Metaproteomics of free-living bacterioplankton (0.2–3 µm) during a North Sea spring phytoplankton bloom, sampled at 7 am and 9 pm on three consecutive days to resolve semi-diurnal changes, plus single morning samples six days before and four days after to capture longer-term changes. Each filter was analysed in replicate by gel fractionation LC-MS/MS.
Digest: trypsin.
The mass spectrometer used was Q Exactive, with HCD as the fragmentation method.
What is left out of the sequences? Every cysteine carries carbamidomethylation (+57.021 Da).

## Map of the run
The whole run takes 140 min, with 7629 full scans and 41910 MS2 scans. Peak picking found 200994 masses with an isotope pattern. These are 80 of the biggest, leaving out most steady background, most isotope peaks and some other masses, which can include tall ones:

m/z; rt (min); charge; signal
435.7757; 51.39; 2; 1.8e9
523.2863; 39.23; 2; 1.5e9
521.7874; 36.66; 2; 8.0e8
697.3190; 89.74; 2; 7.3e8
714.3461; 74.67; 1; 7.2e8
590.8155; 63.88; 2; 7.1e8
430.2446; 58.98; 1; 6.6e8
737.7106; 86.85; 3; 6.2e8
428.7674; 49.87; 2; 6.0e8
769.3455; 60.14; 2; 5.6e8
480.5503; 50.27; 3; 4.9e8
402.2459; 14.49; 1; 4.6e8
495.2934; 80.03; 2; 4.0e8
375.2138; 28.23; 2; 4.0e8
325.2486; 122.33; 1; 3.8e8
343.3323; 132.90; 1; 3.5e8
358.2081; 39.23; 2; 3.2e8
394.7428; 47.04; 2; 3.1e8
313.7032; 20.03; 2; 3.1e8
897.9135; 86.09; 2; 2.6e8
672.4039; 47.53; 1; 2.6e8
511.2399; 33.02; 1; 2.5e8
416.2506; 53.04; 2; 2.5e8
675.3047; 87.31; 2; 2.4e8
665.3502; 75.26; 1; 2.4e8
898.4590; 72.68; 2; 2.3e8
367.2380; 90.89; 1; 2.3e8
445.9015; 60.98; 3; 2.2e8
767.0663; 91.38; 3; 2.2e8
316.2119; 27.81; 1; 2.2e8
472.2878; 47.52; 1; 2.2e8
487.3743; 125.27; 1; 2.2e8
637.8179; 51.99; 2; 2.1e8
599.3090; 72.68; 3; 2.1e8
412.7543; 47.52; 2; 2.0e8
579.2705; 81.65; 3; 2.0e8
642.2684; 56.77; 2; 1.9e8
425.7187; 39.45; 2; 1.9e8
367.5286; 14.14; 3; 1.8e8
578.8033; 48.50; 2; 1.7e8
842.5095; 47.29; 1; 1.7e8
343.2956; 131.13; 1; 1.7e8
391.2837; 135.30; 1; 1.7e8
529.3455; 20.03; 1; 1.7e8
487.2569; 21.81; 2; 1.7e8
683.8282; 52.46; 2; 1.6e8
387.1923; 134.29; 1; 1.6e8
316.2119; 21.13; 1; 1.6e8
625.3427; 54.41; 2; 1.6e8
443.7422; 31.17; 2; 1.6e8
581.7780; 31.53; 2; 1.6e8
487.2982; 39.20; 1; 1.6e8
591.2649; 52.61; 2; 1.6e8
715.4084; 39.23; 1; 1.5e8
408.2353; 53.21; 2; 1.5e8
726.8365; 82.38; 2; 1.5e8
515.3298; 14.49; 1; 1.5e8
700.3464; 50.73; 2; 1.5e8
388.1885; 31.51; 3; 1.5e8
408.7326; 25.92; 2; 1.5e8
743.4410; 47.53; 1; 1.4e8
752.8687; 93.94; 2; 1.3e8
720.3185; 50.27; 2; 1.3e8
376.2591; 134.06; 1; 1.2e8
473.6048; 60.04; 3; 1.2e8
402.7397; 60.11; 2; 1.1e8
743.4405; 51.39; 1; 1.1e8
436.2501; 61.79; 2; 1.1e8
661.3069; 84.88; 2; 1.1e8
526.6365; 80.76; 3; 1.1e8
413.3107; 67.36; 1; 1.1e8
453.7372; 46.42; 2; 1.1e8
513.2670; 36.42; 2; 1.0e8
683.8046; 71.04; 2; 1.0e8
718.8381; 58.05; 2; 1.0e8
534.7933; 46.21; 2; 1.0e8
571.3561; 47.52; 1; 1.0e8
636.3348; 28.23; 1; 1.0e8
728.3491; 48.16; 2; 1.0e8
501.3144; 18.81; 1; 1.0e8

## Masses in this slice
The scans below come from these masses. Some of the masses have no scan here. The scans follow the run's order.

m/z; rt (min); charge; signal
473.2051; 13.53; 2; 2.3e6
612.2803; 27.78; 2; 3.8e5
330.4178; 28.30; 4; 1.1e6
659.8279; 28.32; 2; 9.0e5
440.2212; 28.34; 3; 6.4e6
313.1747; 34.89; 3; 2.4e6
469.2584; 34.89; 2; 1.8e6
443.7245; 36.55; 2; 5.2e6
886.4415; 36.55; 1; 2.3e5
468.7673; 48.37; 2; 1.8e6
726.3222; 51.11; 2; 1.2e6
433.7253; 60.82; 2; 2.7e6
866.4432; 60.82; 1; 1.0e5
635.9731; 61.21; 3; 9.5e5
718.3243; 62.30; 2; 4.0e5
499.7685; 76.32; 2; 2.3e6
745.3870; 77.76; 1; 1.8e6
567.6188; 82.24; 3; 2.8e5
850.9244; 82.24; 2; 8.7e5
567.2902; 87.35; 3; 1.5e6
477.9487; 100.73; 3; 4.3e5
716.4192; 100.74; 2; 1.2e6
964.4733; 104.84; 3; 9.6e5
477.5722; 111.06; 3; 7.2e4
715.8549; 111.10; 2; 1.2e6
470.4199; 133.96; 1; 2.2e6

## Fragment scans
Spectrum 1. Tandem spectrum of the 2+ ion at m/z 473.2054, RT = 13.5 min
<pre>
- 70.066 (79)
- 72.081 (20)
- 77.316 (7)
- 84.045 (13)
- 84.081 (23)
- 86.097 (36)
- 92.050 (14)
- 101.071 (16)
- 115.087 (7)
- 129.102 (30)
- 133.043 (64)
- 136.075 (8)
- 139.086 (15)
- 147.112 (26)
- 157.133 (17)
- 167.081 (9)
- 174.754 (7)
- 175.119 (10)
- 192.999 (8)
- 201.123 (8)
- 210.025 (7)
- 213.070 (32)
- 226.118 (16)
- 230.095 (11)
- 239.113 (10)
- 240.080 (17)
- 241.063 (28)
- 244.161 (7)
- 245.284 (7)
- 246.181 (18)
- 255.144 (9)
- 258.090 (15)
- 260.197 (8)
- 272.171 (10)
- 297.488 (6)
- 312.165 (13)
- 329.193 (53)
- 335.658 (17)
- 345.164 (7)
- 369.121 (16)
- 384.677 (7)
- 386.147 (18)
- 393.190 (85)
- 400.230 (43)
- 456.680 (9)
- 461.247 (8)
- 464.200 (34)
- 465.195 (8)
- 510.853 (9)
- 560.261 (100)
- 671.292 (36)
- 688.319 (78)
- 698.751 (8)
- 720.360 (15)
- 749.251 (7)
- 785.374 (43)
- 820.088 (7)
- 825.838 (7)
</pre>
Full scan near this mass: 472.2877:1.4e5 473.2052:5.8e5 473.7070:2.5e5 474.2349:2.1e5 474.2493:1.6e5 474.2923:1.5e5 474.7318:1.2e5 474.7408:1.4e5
Interpreted peaks: {"y1 +R": 175.12, "y2 +P": 272.17, "y3 +G": 329.19, "y4 +A": 400.23, "y5 +C": 560.26, "y6 +Q": 688.32, "y7 +P": 785.37, "y7^2": 393.19, "b2 +CP": 258.09, "b3 +Q": 386.15, "y2-17": 255.14, "y3-17": 312.17, "y6-17": 671.29, "y7-17^2": 384.68, "b2-18": 240.08, "b3-17": 369.12, "a1": 133.04, "a2": 230.10, "p-18^2": 464.20, "int(PQ)": 226.12, "immonium P": 70.07, "immonium Q-17": 84.05, "immonium Q": 101.07}
Ranked matches:
1. CPQCAGPR	near certain

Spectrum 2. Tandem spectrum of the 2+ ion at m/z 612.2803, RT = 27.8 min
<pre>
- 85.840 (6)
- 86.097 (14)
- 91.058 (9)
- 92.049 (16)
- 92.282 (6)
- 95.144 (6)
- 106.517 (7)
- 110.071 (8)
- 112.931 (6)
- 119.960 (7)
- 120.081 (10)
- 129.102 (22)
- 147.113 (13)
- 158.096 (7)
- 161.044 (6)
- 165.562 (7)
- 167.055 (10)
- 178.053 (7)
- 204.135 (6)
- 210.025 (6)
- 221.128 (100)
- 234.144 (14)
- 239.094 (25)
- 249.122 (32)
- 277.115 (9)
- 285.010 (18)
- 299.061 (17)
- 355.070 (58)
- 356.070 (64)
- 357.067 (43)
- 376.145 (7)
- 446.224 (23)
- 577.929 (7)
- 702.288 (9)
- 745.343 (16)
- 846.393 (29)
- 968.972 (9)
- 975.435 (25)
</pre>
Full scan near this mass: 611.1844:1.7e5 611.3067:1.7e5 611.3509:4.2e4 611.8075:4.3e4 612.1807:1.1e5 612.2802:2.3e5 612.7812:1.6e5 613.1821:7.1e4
Interpreted peaks: {"y1 +K": 147.11, "y2 +S": 234.14, "y4 +PD": 446.22, "y7 +GQN": 745.34, "y8 +T": 846.39, "y9 +E": 975.44, "b2 +TF": 249.12, "y1-18": 129.10, "a2": 221.13, "immonium F": 120.08}
Ranked matches:
1. TFETGQNPDSK	near certain

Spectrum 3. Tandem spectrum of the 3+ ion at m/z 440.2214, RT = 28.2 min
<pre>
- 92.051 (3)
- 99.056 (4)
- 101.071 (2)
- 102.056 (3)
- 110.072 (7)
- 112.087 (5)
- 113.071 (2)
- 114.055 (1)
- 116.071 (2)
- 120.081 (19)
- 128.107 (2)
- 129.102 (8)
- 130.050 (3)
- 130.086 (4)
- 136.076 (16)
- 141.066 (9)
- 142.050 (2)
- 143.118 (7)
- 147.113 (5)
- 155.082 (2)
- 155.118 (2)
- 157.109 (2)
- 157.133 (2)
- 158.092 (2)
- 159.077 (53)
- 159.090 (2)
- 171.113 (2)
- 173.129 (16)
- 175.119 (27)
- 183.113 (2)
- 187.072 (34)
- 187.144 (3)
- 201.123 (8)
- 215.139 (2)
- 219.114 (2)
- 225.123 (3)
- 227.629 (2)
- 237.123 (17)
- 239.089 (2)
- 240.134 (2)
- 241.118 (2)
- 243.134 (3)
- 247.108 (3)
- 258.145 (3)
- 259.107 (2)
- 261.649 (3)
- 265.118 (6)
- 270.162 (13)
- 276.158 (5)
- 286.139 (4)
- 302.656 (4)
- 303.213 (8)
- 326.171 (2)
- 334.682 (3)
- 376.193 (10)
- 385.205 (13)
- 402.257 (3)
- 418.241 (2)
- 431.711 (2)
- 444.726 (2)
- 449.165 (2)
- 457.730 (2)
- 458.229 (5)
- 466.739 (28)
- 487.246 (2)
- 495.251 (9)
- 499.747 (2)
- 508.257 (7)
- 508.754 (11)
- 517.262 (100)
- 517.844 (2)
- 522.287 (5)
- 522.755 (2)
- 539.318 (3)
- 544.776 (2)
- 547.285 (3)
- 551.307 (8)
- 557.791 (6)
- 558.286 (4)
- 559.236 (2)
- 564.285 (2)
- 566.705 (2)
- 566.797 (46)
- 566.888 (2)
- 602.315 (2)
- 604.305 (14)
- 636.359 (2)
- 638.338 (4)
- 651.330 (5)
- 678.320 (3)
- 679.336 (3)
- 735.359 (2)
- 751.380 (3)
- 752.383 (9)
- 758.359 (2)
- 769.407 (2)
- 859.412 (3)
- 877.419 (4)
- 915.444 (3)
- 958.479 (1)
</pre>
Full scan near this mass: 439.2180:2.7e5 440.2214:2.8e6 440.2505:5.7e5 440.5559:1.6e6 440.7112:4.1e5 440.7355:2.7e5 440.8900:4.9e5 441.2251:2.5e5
Interpreted peaks: {"y1 +R": 175.12, "y3 +AR": 402.26, "y4 +H": 539.32, "y4^2": 270.16, "y5^2 +E": 334.68, "y6 +T": 769.41, "y6^2": 385.21, "y7^2 +Y": 466.74, "y8^2 +T": 517.26, "y9^2 +V": 566.80, "y10^2 +A": 602.32, "b2 +DA": 187.07, "b3 +V": 286.14, "y1-18": 157.11, "y1-17": 158.09, "y4-17": 522.29, "y4-17^2": 261.65, "y5-17": 651.33, "y5-17^2": 326.17, "y6-17": 752.38, "y7-17": 915.44, "y7-18^2": 457.73, "y7-17^2": 458.23, "y8-18^2": 508.26, "y8-17^2": 508.75, "y9-18^2": 557.79, "y9-17^2": 558.29, "a2": 159.08, "a3": 258.15, "int(AV-28)": 143.12, "int(AV)": 171.11, "int(VT-28)": 173.13, "int(VT-18)": 183.11, "int(VT)": 201.12, "int(TY-28)": 237.12, "int(TY-18)": 247.11, "int(TY)": 265.12, "immonium E": 102.06, "immonium H": 110.07, "immonium R-17": 112.09, "immonium Y": 136.08}
Ranked matches:
1. DAVTYTEHARR	near certain

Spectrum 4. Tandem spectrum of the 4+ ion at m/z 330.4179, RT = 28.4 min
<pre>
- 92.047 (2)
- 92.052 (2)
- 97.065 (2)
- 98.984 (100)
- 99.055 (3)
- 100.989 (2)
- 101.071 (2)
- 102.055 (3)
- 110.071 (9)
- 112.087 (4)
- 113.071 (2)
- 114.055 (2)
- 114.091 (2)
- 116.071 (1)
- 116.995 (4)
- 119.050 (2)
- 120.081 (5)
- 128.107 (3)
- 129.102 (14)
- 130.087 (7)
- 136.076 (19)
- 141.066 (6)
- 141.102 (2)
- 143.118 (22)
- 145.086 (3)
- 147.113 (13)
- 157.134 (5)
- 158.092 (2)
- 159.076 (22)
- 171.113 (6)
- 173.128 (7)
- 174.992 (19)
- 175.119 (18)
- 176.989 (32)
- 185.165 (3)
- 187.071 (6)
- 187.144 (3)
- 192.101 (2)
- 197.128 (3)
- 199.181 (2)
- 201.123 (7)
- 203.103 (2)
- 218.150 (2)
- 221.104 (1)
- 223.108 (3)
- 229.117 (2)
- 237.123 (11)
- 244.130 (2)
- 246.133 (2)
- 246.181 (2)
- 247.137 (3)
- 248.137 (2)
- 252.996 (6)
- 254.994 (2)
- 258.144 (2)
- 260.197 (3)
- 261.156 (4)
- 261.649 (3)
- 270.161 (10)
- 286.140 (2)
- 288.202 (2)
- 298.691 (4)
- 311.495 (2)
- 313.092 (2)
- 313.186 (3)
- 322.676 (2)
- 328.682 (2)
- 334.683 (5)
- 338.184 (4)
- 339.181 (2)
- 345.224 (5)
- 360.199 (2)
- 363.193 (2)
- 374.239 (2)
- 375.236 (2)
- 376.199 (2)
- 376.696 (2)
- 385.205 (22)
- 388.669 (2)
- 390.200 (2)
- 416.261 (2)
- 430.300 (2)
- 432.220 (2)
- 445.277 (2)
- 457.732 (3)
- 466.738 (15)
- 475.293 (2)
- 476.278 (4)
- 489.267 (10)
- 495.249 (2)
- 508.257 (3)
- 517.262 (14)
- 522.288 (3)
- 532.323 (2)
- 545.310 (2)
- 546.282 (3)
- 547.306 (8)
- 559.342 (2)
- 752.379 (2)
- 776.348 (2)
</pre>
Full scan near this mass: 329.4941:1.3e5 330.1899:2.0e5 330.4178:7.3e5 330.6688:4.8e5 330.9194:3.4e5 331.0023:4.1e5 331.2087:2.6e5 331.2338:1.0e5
Same neutral mass as scan 3, in a different charge state and at about the same time. Shared peaks include scan 3's b2, b3, y1, y4^2, y5^2, y6^2, y7^2 and y8^2.
Interpreted peaks: {"y1 +R": 175.12, "y4^2 +HAR": 270.16, "y5^2 +E": 334.68, "y6^2 +T": 385.21, "y7^2 +Y": 466.74, "y7^3": 311.50, "y8^2 +T": 517.26, "b2 +DA": 187.07, "b3 +V": 286.14, "y1-17": 158.09, "y4-17": 522.29, "y4-17^2": 261.65, "y6-17": 752.38, "y6-18^2": 376.20, "y6-17^2": 376.70, "y7-18^2": 457.73, "y8-18^2": 508.26, "a2": 159.08, "a3": 258.14, "immonium E": 102.06, "immonium H": 110.07, "immonium R-17": 112.09, "immonium Y": 136.08}
Ranked matches:
1. DAVTYTEHARR	near certain

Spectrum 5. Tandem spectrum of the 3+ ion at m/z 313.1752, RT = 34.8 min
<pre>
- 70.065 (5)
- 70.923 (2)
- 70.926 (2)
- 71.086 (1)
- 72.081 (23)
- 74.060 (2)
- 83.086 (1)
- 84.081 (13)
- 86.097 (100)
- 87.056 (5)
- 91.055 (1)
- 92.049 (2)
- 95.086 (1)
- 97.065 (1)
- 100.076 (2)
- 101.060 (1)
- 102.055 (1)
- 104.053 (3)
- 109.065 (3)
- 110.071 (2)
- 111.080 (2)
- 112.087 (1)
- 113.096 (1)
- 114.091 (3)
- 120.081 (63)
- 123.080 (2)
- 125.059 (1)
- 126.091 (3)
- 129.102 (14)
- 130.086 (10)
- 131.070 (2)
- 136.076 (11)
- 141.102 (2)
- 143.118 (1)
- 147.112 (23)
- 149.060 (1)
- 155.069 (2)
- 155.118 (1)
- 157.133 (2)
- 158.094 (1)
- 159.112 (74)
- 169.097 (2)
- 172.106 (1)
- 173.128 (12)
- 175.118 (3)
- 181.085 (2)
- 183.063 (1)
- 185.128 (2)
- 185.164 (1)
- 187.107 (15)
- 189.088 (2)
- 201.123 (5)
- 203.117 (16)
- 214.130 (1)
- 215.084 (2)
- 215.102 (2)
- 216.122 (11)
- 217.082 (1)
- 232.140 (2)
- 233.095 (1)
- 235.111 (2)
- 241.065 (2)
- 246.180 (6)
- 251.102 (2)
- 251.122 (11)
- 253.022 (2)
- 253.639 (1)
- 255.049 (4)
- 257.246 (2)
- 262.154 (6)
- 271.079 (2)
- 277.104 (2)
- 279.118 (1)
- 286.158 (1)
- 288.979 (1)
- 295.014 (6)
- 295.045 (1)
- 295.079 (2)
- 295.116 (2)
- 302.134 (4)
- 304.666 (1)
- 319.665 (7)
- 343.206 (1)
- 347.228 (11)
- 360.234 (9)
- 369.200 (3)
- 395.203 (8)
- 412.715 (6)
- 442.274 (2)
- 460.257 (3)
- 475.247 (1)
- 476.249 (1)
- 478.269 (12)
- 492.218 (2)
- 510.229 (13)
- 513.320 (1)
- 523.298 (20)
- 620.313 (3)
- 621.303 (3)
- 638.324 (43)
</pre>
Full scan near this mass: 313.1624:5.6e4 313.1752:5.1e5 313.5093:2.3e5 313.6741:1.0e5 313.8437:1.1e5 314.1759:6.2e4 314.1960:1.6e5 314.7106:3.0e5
Interpreted peaks: {"y1 +K": 147.11, "y1^2": 74.06, "y3 +GR": 360.23, "y4 +Y": 523.30, "y4^2": 262.15, "y5 +D": 638.32, "y5^2": 319.67, "y6^2 +V": 369.20, "y7^2 +S": 412.72, "b2 +LS": 201.12, "y1-18": 129.10, "y1-17": 130.09, "y3-17": 343.21, "y3-17^2": 172.11, "y4-17^2": 253.64, "y5-18": 620.31, "y5-17": 621.30, "a2": 173.13, "int(SV-28)": 159.11, "int(SV-18)": 169.10, "int(SV)": 187.11, "int(GR)": 214.13, "int(VD)": 215.10, "int(SVD)": 302.13, "int(DYGR)": 492.22, "immonium V": 72.08, "immonium K-17": 84.08, "immonium L/I": 86.10, "immonium R-17": 112.09, "immonium Y": 136.08}
Ranked matches:
1. LSVDYGRK	near certain

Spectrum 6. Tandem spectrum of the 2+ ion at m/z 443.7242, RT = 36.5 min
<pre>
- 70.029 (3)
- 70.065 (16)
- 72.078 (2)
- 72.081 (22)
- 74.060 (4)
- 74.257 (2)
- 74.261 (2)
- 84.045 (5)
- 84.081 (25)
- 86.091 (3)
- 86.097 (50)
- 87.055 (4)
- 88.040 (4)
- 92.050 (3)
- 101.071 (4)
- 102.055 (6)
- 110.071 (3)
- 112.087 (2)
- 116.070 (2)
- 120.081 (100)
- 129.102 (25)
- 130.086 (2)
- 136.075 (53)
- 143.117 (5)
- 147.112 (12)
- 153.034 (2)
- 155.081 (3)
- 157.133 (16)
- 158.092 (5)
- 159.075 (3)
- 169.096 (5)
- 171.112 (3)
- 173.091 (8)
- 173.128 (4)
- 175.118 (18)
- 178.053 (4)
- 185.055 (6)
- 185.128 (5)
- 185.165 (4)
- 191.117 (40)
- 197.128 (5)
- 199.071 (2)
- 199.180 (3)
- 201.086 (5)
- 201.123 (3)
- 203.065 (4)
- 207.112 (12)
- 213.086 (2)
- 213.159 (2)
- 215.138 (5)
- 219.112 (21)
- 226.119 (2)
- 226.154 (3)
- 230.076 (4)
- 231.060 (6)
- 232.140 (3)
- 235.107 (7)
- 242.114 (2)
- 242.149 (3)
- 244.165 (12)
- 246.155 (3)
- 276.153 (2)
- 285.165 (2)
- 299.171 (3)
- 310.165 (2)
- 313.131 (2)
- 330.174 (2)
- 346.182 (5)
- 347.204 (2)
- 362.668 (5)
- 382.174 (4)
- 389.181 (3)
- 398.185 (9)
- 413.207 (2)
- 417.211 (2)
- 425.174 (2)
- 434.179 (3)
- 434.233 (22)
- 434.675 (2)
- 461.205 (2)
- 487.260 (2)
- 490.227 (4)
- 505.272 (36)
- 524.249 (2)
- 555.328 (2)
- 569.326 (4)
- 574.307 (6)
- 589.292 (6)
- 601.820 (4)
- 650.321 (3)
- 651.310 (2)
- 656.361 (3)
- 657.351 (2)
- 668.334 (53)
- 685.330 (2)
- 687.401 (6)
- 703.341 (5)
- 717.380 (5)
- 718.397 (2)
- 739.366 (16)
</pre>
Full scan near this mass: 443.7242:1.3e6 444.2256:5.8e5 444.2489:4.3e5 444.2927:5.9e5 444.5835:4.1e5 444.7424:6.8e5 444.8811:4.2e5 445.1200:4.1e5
Interpreted peaks: {"y1 +R": 175.12, "y2 +A": 246.16, "y3 +T": 347.20, "y4 +S": 434.23, "y5 +A": 505.27, "y6 +Y": 668.33, "y7 +A": 739.37, "b2 +FA": 219.11, "b3 +Y": 382.17, "y1-17": 158.09, "y3-17": 330.17, "y4-17": 417.21, "y5-18": 487.26, "y6-18": 650.32, "y6-17": 651.31, "a2": 191.12, "int(TA-18)": 155.08, "int(AS)": 159.08, "int(TA)": 173.09, "int(AY-28)": 207.11, "int(AY)": 235.11, "immonium T": 74.06, "immonium R-17": 112.09, "immonium F": 120.08, "immonium Y": 136.08}
Ranked matches:
1. FAYASTAR	near certain

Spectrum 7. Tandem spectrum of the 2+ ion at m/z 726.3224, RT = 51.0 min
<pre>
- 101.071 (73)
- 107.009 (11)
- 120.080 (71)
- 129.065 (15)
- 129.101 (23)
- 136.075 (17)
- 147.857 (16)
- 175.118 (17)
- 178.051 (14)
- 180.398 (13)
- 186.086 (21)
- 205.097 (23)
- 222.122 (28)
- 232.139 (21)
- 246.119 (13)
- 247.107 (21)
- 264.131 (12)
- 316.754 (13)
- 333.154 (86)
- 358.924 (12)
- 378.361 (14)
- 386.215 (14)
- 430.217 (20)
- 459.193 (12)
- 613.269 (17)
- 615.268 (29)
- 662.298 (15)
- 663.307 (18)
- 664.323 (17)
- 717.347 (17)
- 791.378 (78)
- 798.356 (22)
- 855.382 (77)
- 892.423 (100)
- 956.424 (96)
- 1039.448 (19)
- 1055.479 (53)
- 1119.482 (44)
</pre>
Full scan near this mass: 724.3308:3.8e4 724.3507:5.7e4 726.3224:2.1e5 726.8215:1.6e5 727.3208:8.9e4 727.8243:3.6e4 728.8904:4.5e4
Interpreted peaks: {"y1 +R": 175.12, "y2 +G": 232.14, "y5 +YM(ox)A": 613.27, "y7 +AN": 798.36, "y8 +G": 855.38, "y9 +T": 956.42, "y10 +Y": 1119.48, "b2 +FG": 205.10, "b3 +Q": 333.15, "y4-64": 386.22, "y8-64": 791.38, "y9-64": 892.42, "y11-18^2": 615.27, "int(GA)": 129.07, "int(GQ)": 186.09, "immonium Q": 101.07, "immonium F": 120.08, "immonium Y": 136.08}
Ranked matches:
1. FGQYTGANYM(ox)AGR	near certain

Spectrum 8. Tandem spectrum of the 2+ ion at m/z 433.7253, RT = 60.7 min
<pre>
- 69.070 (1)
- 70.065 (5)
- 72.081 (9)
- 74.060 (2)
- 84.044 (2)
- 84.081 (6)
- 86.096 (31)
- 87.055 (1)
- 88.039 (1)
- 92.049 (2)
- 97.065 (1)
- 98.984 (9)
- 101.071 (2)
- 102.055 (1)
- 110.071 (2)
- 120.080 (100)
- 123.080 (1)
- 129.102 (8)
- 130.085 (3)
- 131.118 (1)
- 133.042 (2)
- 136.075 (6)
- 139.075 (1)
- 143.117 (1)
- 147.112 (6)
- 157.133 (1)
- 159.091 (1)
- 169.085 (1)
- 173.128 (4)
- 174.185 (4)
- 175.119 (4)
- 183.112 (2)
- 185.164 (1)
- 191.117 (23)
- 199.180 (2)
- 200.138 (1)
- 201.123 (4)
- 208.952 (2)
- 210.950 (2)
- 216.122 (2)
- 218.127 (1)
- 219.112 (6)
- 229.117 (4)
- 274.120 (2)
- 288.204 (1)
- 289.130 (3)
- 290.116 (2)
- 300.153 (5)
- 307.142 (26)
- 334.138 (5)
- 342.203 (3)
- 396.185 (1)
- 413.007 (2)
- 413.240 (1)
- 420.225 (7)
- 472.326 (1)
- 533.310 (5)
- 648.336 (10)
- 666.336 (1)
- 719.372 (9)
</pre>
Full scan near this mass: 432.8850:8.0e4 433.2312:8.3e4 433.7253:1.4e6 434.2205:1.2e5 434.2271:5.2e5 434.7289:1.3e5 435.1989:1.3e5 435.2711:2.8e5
Interpreted peaks: {"y1 +K": 147.11, "y2 +C": 307.14, "y3 +L": 420.23, "y4 +L": 533.31, "y5 +D": 648.34, "y6 +A": 719.37, "b2 +FA": 219.11, "b3 +D": 334.14, "y1-18": 129.10, "y1-17": 130.09, "y2-18": 289.13, "y2-17": 290.12, "a2": 191.12, "int(DL-28)": 201.12, "int(DL)": 229.12, "int(LC)": 274.12, "int(ADL)": 300.15, "int(DLL)": 342.20, "int(ADLL)": 413.24, "immonium K-17": 84.08, "immonium L/I": 86.10, "immonium D": 88.04, "immonium F": 120.08, "immonium C(cam)": 133.04}
Ranked matches:
1. FADLLCK	near certain

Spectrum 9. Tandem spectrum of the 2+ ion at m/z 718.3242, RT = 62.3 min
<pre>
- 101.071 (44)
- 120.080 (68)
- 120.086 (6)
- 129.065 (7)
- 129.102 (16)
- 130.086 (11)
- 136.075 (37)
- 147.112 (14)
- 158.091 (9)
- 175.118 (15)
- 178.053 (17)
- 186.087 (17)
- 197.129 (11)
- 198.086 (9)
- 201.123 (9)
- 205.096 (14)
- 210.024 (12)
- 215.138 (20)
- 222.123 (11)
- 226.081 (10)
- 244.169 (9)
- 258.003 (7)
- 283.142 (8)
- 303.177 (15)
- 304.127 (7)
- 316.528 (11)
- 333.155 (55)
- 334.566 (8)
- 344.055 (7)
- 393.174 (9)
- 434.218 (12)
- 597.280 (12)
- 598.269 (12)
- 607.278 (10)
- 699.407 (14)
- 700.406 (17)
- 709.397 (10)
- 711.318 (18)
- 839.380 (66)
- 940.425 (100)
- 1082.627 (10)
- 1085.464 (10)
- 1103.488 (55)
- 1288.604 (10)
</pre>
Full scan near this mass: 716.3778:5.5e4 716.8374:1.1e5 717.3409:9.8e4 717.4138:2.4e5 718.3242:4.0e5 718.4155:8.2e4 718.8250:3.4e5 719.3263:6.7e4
Against scan 7, the neutral mass is about 16.00 Da lighter. Recurring here: scan 7's b2, b3 and y1. Shifted by that mass: scan 7's y5 to 597.28, y9 to 940.43, y10 to 1103.49.
Interpreted peaks: {"y1 +R": 175.12, "y3 +AG": 303.18, "y4 +M": 434.22, "y5 +Y": 597.28, "y6 +N": 711.32, "y9 +TGA": 940.43, "y10 +Y": 1103.49, "b2 +FG": 205.10, "b3 +Q": 333.16, "y1-17": 158.09, "y10-18": 1085.46, "y11-18^2": 607.28, "int(GA)": 129.07, "int(GQ)": 186.09, "int(QYT)": 393.17, "immonium Q": 101.07, "immonium F": 120.08, "immonium Y": 136.08}
Ranked matches:
1. FGQYTGANYMAGR	near certain

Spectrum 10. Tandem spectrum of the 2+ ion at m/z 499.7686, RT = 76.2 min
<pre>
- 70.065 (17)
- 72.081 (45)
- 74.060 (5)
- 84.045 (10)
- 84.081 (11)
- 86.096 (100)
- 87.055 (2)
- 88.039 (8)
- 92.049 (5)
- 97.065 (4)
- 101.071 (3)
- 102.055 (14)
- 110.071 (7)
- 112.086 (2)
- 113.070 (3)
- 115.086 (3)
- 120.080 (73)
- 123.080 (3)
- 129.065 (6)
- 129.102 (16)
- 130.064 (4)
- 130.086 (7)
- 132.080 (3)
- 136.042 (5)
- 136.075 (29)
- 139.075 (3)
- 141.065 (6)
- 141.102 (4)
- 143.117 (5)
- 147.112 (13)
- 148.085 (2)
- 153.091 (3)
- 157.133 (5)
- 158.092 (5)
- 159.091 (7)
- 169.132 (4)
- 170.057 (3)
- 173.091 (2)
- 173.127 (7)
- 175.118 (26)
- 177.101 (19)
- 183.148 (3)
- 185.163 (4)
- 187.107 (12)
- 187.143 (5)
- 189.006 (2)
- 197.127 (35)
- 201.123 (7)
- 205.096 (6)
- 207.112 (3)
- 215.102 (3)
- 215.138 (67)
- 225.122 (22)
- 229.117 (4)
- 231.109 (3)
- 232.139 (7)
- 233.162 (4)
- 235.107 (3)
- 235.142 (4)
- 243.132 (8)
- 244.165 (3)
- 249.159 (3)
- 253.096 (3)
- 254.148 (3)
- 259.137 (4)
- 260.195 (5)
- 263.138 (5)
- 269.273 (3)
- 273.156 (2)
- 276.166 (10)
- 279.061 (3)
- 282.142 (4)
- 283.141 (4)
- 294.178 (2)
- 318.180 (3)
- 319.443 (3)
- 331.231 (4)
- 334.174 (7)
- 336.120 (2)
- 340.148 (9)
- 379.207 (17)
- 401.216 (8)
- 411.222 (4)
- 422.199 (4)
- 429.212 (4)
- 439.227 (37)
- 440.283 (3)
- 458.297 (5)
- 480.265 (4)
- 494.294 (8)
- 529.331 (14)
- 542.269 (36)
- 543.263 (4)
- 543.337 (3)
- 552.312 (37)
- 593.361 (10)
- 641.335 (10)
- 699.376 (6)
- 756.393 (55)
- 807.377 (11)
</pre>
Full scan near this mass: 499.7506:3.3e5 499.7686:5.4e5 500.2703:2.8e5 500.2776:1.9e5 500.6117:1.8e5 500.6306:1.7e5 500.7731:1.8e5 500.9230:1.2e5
Interpreted peaks: {"y1 +R": 175.12, "y2 +T": 276.17, "y3 +Y": 439.23, "y4 +I": 552.31, "y5 +F": 699.38, "y6 +G": 756.39, "b2 +EL": 243.13, "y1-17": 158.09, "y2-17": 259.14, "y3-17": 422.20, "b2-18": 225.12, "b3-18": 282.14, "b4-18": 429.21, "a1": 102.06, "a2": 215.14, "int(GF-28)": 177.10, "int(GF)": 205.10, "int(LGF)": 318.18, "immonium T": 74.06, "immonium E-18": 84.05, "immonium L/I": 86.10, "immonium R-17": 112.09, "immonium F": 120.08, "immonium Y": 136.08}
Ranked matches:
1. ELGFIYTR	near certain

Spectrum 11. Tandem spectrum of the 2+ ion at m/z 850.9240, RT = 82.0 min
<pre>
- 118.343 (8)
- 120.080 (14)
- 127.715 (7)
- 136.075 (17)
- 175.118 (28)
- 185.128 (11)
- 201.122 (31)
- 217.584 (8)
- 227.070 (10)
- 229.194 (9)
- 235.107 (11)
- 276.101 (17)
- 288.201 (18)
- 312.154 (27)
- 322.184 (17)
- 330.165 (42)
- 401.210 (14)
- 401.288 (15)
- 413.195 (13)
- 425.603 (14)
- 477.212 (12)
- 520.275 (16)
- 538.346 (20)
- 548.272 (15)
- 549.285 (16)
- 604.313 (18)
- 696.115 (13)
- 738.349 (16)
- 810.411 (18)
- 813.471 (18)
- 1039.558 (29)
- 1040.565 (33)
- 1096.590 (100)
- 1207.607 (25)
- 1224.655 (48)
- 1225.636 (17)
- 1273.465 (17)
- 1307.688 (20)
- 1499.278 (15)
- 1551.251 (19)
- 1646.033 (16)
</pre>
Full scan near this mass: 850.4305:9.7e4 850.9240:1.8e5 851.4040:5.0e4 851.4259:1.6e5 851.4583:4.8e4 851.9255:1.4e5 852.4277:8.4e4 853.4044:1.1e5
Interpreted peaks: {"y1 +R": 175.12, "y2 +L": 288.20, "y3 +I": 401.29, "y4 +H": 538.35, "y6 +FQ": 813.47, "y8 +PE": 1039.56, "y9 +G": 1096.59, "y10 +Q": 1224.66, "b3 +(ac)-SSL": 330.17, "y10-17": 1207.61, "y10-17^2": 604.31, "y11-64": 1307.69, "b3-18": 312.15, "int(SL)": 201.12, "int(M(ox)Q)": 276.10, "int(FQH)": 413.20, "immonium F": 120.08, "y8+i": 1040.57}
Ranked matches:
1. (ac)-SSLM(ox)QGPEFQHILR	near certain

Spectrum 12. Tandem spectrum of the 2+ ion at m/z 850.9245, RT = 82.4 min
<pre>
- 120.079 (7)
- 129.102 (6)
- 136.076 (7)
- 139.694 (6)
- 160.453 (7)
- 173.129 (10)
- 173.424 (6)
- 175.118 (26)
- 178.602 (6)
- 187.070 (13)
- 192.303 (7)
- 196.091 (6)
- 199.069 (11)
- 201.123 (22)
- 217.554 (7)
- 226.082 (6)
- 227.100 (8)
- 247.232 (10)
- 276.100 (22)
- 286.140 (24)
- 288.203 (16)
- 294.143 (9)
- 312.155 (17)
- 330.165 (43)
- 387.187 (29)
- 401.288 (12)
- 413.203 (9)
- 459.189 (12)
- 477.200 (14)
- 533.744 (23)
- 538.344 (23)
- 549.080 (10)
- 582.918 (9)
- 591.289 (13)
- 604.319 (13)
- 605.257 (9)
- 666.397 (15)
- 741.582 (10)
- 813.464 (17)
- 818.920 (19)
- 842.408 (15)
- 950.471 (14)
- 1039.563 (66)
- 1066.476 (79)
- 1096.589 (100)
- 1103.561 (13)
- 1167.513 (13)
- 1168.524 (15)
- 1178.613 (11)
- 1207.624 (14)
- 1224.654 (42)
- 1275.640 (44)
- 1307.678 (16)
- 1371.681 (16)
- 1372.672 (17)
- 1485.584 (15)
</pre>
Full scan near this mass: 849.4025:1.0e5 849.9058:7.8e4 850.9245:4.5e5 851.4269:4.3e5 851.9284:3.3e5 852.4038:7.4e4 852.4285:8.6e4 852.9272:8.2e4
The same precursor as scan 11 and at about the same time. Shared peaks include that scan's y1, y2, y3, y4, y6, y8, y9 and y10.
Interpreted peaks: {"y1 +R": 175.12, "y2 +L": 288.20, "y3 +I": 401.29, "y4 +H": 538.34, "y5 +Q": 666.40, "y6 +F": 813.46, "y8 +PE": 1039.56, "y9 +G": 1096.59, "y10 +Q": 1224.65, "y11 +M(ox)": 1371.68, "b3 +(ac)-SSL": 330.17, "b4 +M(ox)": 477.20, "b5 +Q": 605.26, "y10-17": 1207.62, "y10-17^2": 604.32, "y11-64": 1307.68, "b2-18": 199.07, "b3-18": 312.16, "b4-64": 413.20, "b4-18": 459.19, "p-64^2": 818.92, "p-17^2": 842.41, "int(SL-28)": 173.13, "int(SL)": 201.12, "int(PE)": 227.10, "int(M(ox)Q)": 276.10, "immonium F": 120.08}
Ranked matches:
1. (ac)-SSLM(ox)QGPEFQHILR	near certain

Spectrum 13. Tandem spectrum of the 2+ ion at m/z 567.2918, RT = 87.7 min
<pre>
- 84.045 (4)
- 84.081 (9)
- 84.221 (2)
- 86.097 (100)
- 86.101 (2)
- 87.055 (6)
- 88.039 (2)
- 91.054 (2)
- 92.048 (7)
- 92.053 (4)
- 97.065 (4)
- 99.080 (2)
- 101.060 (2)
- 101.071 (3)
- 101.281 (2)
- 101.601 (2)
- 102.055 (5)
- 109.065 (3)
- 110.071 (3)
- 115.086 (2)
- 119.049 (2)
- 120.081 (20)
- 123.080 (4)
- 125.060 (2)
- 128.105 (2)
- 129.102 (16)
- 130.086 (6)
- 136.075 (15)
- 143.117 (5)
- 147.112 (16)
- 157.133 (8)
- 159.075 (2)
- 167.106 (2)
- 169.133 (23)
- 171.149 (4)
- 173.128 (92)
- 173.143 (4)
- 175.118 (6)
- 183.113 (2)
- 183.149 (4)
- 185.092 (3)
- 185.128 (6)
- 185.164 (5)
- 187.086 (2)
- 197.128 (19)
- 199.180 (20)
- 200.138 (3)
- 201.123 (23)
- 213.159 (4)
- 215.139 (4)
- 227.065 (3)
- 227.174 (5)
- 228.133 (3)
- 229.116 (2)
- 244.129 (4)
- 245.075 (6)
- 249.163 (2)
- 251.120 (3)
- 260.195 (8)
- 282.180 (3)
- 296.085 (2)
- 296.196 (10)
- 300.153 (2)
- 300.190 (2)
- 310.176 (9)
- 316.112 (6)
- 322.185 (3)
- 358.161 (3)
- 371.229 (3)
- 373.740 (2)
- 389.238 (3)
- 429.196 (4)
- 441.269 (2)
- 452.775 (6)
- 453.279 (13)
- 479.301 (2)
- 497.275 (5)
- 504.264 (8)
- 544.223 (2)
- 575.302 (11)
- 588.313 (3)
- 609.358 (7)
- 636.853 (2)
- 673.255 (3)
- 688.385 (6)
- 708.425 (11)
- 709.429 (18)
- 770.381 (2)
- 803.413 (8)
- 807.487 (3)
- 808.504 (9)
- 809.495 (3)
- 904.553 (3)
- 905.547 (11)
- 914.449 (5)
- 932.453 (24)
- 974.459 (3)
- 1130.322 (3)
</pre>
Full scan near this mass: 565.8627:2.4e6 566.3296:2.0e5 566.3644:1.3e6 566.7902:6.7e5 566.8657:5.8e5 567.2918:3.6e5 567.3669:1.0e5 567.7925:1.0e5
Interpreted peaks: {"y1 +K": 147.11, "y2 +L": 260.20, "y3 +E": 389.24, "y4 +D": 504.26, "y5 +A": 575.30, "y6 +I": 688.39, "y7 +D": 803.41, "y8 +E": 932.45, "b2 +SI": 201.12, "y1-18": 129.10, "y1-17": 130.09, "y3-18": 371.23, "y8-18": 914.45, "b2-18": 183.11, "a2": 173.13, "int(IA-28)": 157.13, "int(IA)": 185.13, "int(ED-18)": 227.07, "int(DI)": 229.12, "int(ED)": 245.08, "int(DIA)": 300.15, "int(ADE)": 316.11, "int(IED)": 358.16, "int(EDIA)": 429.20, "immonium E-18": 84.05, "immonium K-17": 84.08, "immonium L/I": 86.10, "immonium D": 88.04, "immonium E": 102.06}
Ranked matches:
1. SIEDIADELK with an M+1 precursor	near certain

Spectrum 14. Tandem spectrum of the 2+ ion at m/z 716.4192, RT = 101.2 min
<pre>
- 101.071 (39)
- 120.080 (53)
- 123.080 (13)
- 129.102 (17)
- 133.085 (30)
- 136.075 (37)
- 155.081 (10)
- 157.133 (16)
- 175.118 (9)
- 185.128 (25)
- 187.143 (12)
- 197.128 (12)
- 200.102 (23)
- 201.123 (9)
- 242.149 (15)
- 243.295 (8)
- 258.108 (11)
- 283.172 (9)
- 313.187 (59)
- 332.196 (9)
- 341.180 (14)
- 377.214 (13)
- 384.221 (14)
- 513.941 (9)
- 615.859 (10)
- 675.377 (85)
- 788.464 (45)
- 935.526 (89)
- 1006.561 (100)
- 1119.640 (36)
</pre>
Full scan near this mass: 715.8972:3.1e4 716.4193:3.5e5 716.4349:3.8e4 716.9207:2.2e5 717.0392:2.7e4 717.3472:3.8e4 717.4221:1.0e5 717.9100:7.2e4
Interpreted peaks: {"y1 +R": 175.12, "y3 +TT": 377.21, "y6 +GQI": 675.38, "y7 +L": 788.46, "y8 +F": 935.53, "y9 +A": 1006.56, "y10 +L": 1119.64, "b2 +IA": 185.13, "b3 +Q": 313.19, "a2": 157.13, "int(AQ)": 200.10, "int(QL)": 242.15, "int(LAF)": 332.20, "int(AQLA)": 384.22, "immonium Q": 101.07, "immonium F": 120.08}
Ranked matches:
1. IAQLAFLGQITTR	near certain

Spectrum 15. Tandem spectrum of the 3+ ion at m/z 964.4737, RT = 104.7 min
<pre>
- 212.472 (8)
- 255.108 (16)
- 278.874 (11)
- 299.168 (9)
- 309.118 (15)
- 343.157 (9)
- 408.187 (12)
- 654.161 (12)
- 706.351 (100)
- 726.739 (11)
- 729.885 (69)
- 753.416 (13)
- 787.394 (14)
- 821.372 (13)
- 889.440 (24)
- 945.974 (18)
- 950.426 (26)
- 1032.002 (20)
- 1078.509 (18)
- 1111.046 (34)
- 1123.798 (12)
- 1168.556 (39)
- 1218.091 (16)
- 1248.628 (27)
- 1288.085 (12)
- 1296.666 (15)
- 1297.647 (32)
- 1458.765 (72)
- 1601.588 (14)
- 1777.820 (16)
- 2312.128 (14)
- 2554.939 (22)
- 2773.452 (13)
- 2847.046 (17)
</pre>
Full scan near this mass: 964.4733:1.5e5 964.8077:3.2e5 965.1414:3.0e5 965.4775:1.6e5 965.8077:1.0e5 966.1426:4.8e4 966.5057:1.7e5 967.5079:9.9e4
Interpreted peaks: {"y8": 950.43, "y9 +K": 1078.51, "y11 +GL": 1248.63, "y13 +PL": 1458.77, "y13^2": 729.89, "y14^2 +D": 787.39, "y16^2 +GF": 889.44, "y17^2 +I": 945.97, "y19^2 +GD": 1032.00, "y21^2 +GT": 1111.05, "y22^2 +D": 1168.56, "y23^2 +V": 1218.09, "b3 +LAN": 299.17}
Ranked matches:
1. LANGTVDGTGDIGFDPLGLKN(deam)DPETFAR	likely

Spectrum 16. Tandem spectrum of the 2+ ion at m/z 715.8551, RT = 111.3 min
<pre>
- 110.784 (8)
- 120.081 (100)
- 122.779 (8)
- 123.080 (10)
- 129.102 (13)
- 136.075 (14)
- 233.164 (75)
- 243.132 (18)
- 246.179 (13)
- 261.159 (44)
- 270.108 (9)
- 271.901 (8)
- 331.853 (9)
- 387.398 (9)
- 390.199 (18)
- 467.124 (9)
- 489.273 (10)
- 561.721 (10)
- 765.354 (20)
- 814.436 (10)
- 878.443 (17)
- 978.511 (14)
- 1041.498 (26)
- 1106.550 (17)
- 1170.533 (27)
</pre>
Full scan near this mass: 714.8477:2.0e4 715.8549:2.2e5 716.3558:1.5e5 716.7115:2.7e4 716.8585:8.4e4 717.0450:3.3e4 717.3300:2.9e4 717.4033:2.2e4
Interpreted peaks: {"y2 +VK": 246.18, "y4 +GW": 489.27, "y6 +EM(ox)": 765.35, "y7 +L": 878.44, "y8 +Y": 1041.50, "y9 +E": 1170.53, "b2 +FL": 261.16, "b3 +E": 390.20, "y1-18": 129.10, "y7-64": 814.44, "y9-64": 1106.55, "a2": 233.16, "int(LE)": 243.13, "immonium F": 120.08, "immonium Y": 136.08}
Ranked matches:
1. FLEYLEM(ox)GWVK	near certain

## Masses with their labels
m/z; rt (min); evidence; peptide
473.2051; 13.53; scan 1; CPQCAGPR
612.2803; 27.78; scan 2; TFETGQNPDSK
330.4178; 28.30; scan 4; DAVTYTEHARR
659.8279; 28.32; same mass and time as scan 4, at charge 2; DAVTYTEHARR
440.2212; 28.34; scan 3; DAVTYTEHARR
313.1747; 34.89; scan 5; LSVDYGRK
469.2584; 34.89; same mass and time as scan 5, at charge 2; LSVDYGRK
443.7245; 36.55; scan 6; FAYASTAR
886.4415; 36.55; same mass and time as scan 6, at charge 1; FAYASTAR
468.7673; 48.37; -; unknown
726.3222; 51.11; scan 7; FGQYTGANYM(ox)AGR
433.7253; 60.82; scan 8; FADLLCK
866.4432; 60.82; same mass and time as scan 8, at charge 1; FADLLCK
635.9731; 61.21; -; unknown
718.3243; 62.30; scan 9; FGQYTGANYMAGR
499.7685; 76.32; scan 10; ELGFIYTR
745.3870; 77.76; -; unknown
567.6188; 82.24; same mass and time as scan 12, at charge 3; (ac)-SSLM(ox)QGPEFQHILR
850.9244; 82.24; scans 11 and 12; (ac)-SSLM(ox)QGPEFQHILR
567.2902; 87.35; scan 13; SIEDIADELK with an M+1 precursor
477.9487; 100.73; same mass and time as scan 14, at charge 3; IAQLAFLGQITTR
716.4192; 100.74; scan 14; IAQLAFLGQITTR
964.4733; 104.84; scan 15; LANGTVDGTGDIGFDPLGLKN(deam)DPETFAR (uncertain)
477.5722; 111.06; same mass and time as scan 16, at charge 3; FLEYLEM(ox)GWVK
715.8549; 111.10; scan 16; FLEYLEM(ox)GWVK
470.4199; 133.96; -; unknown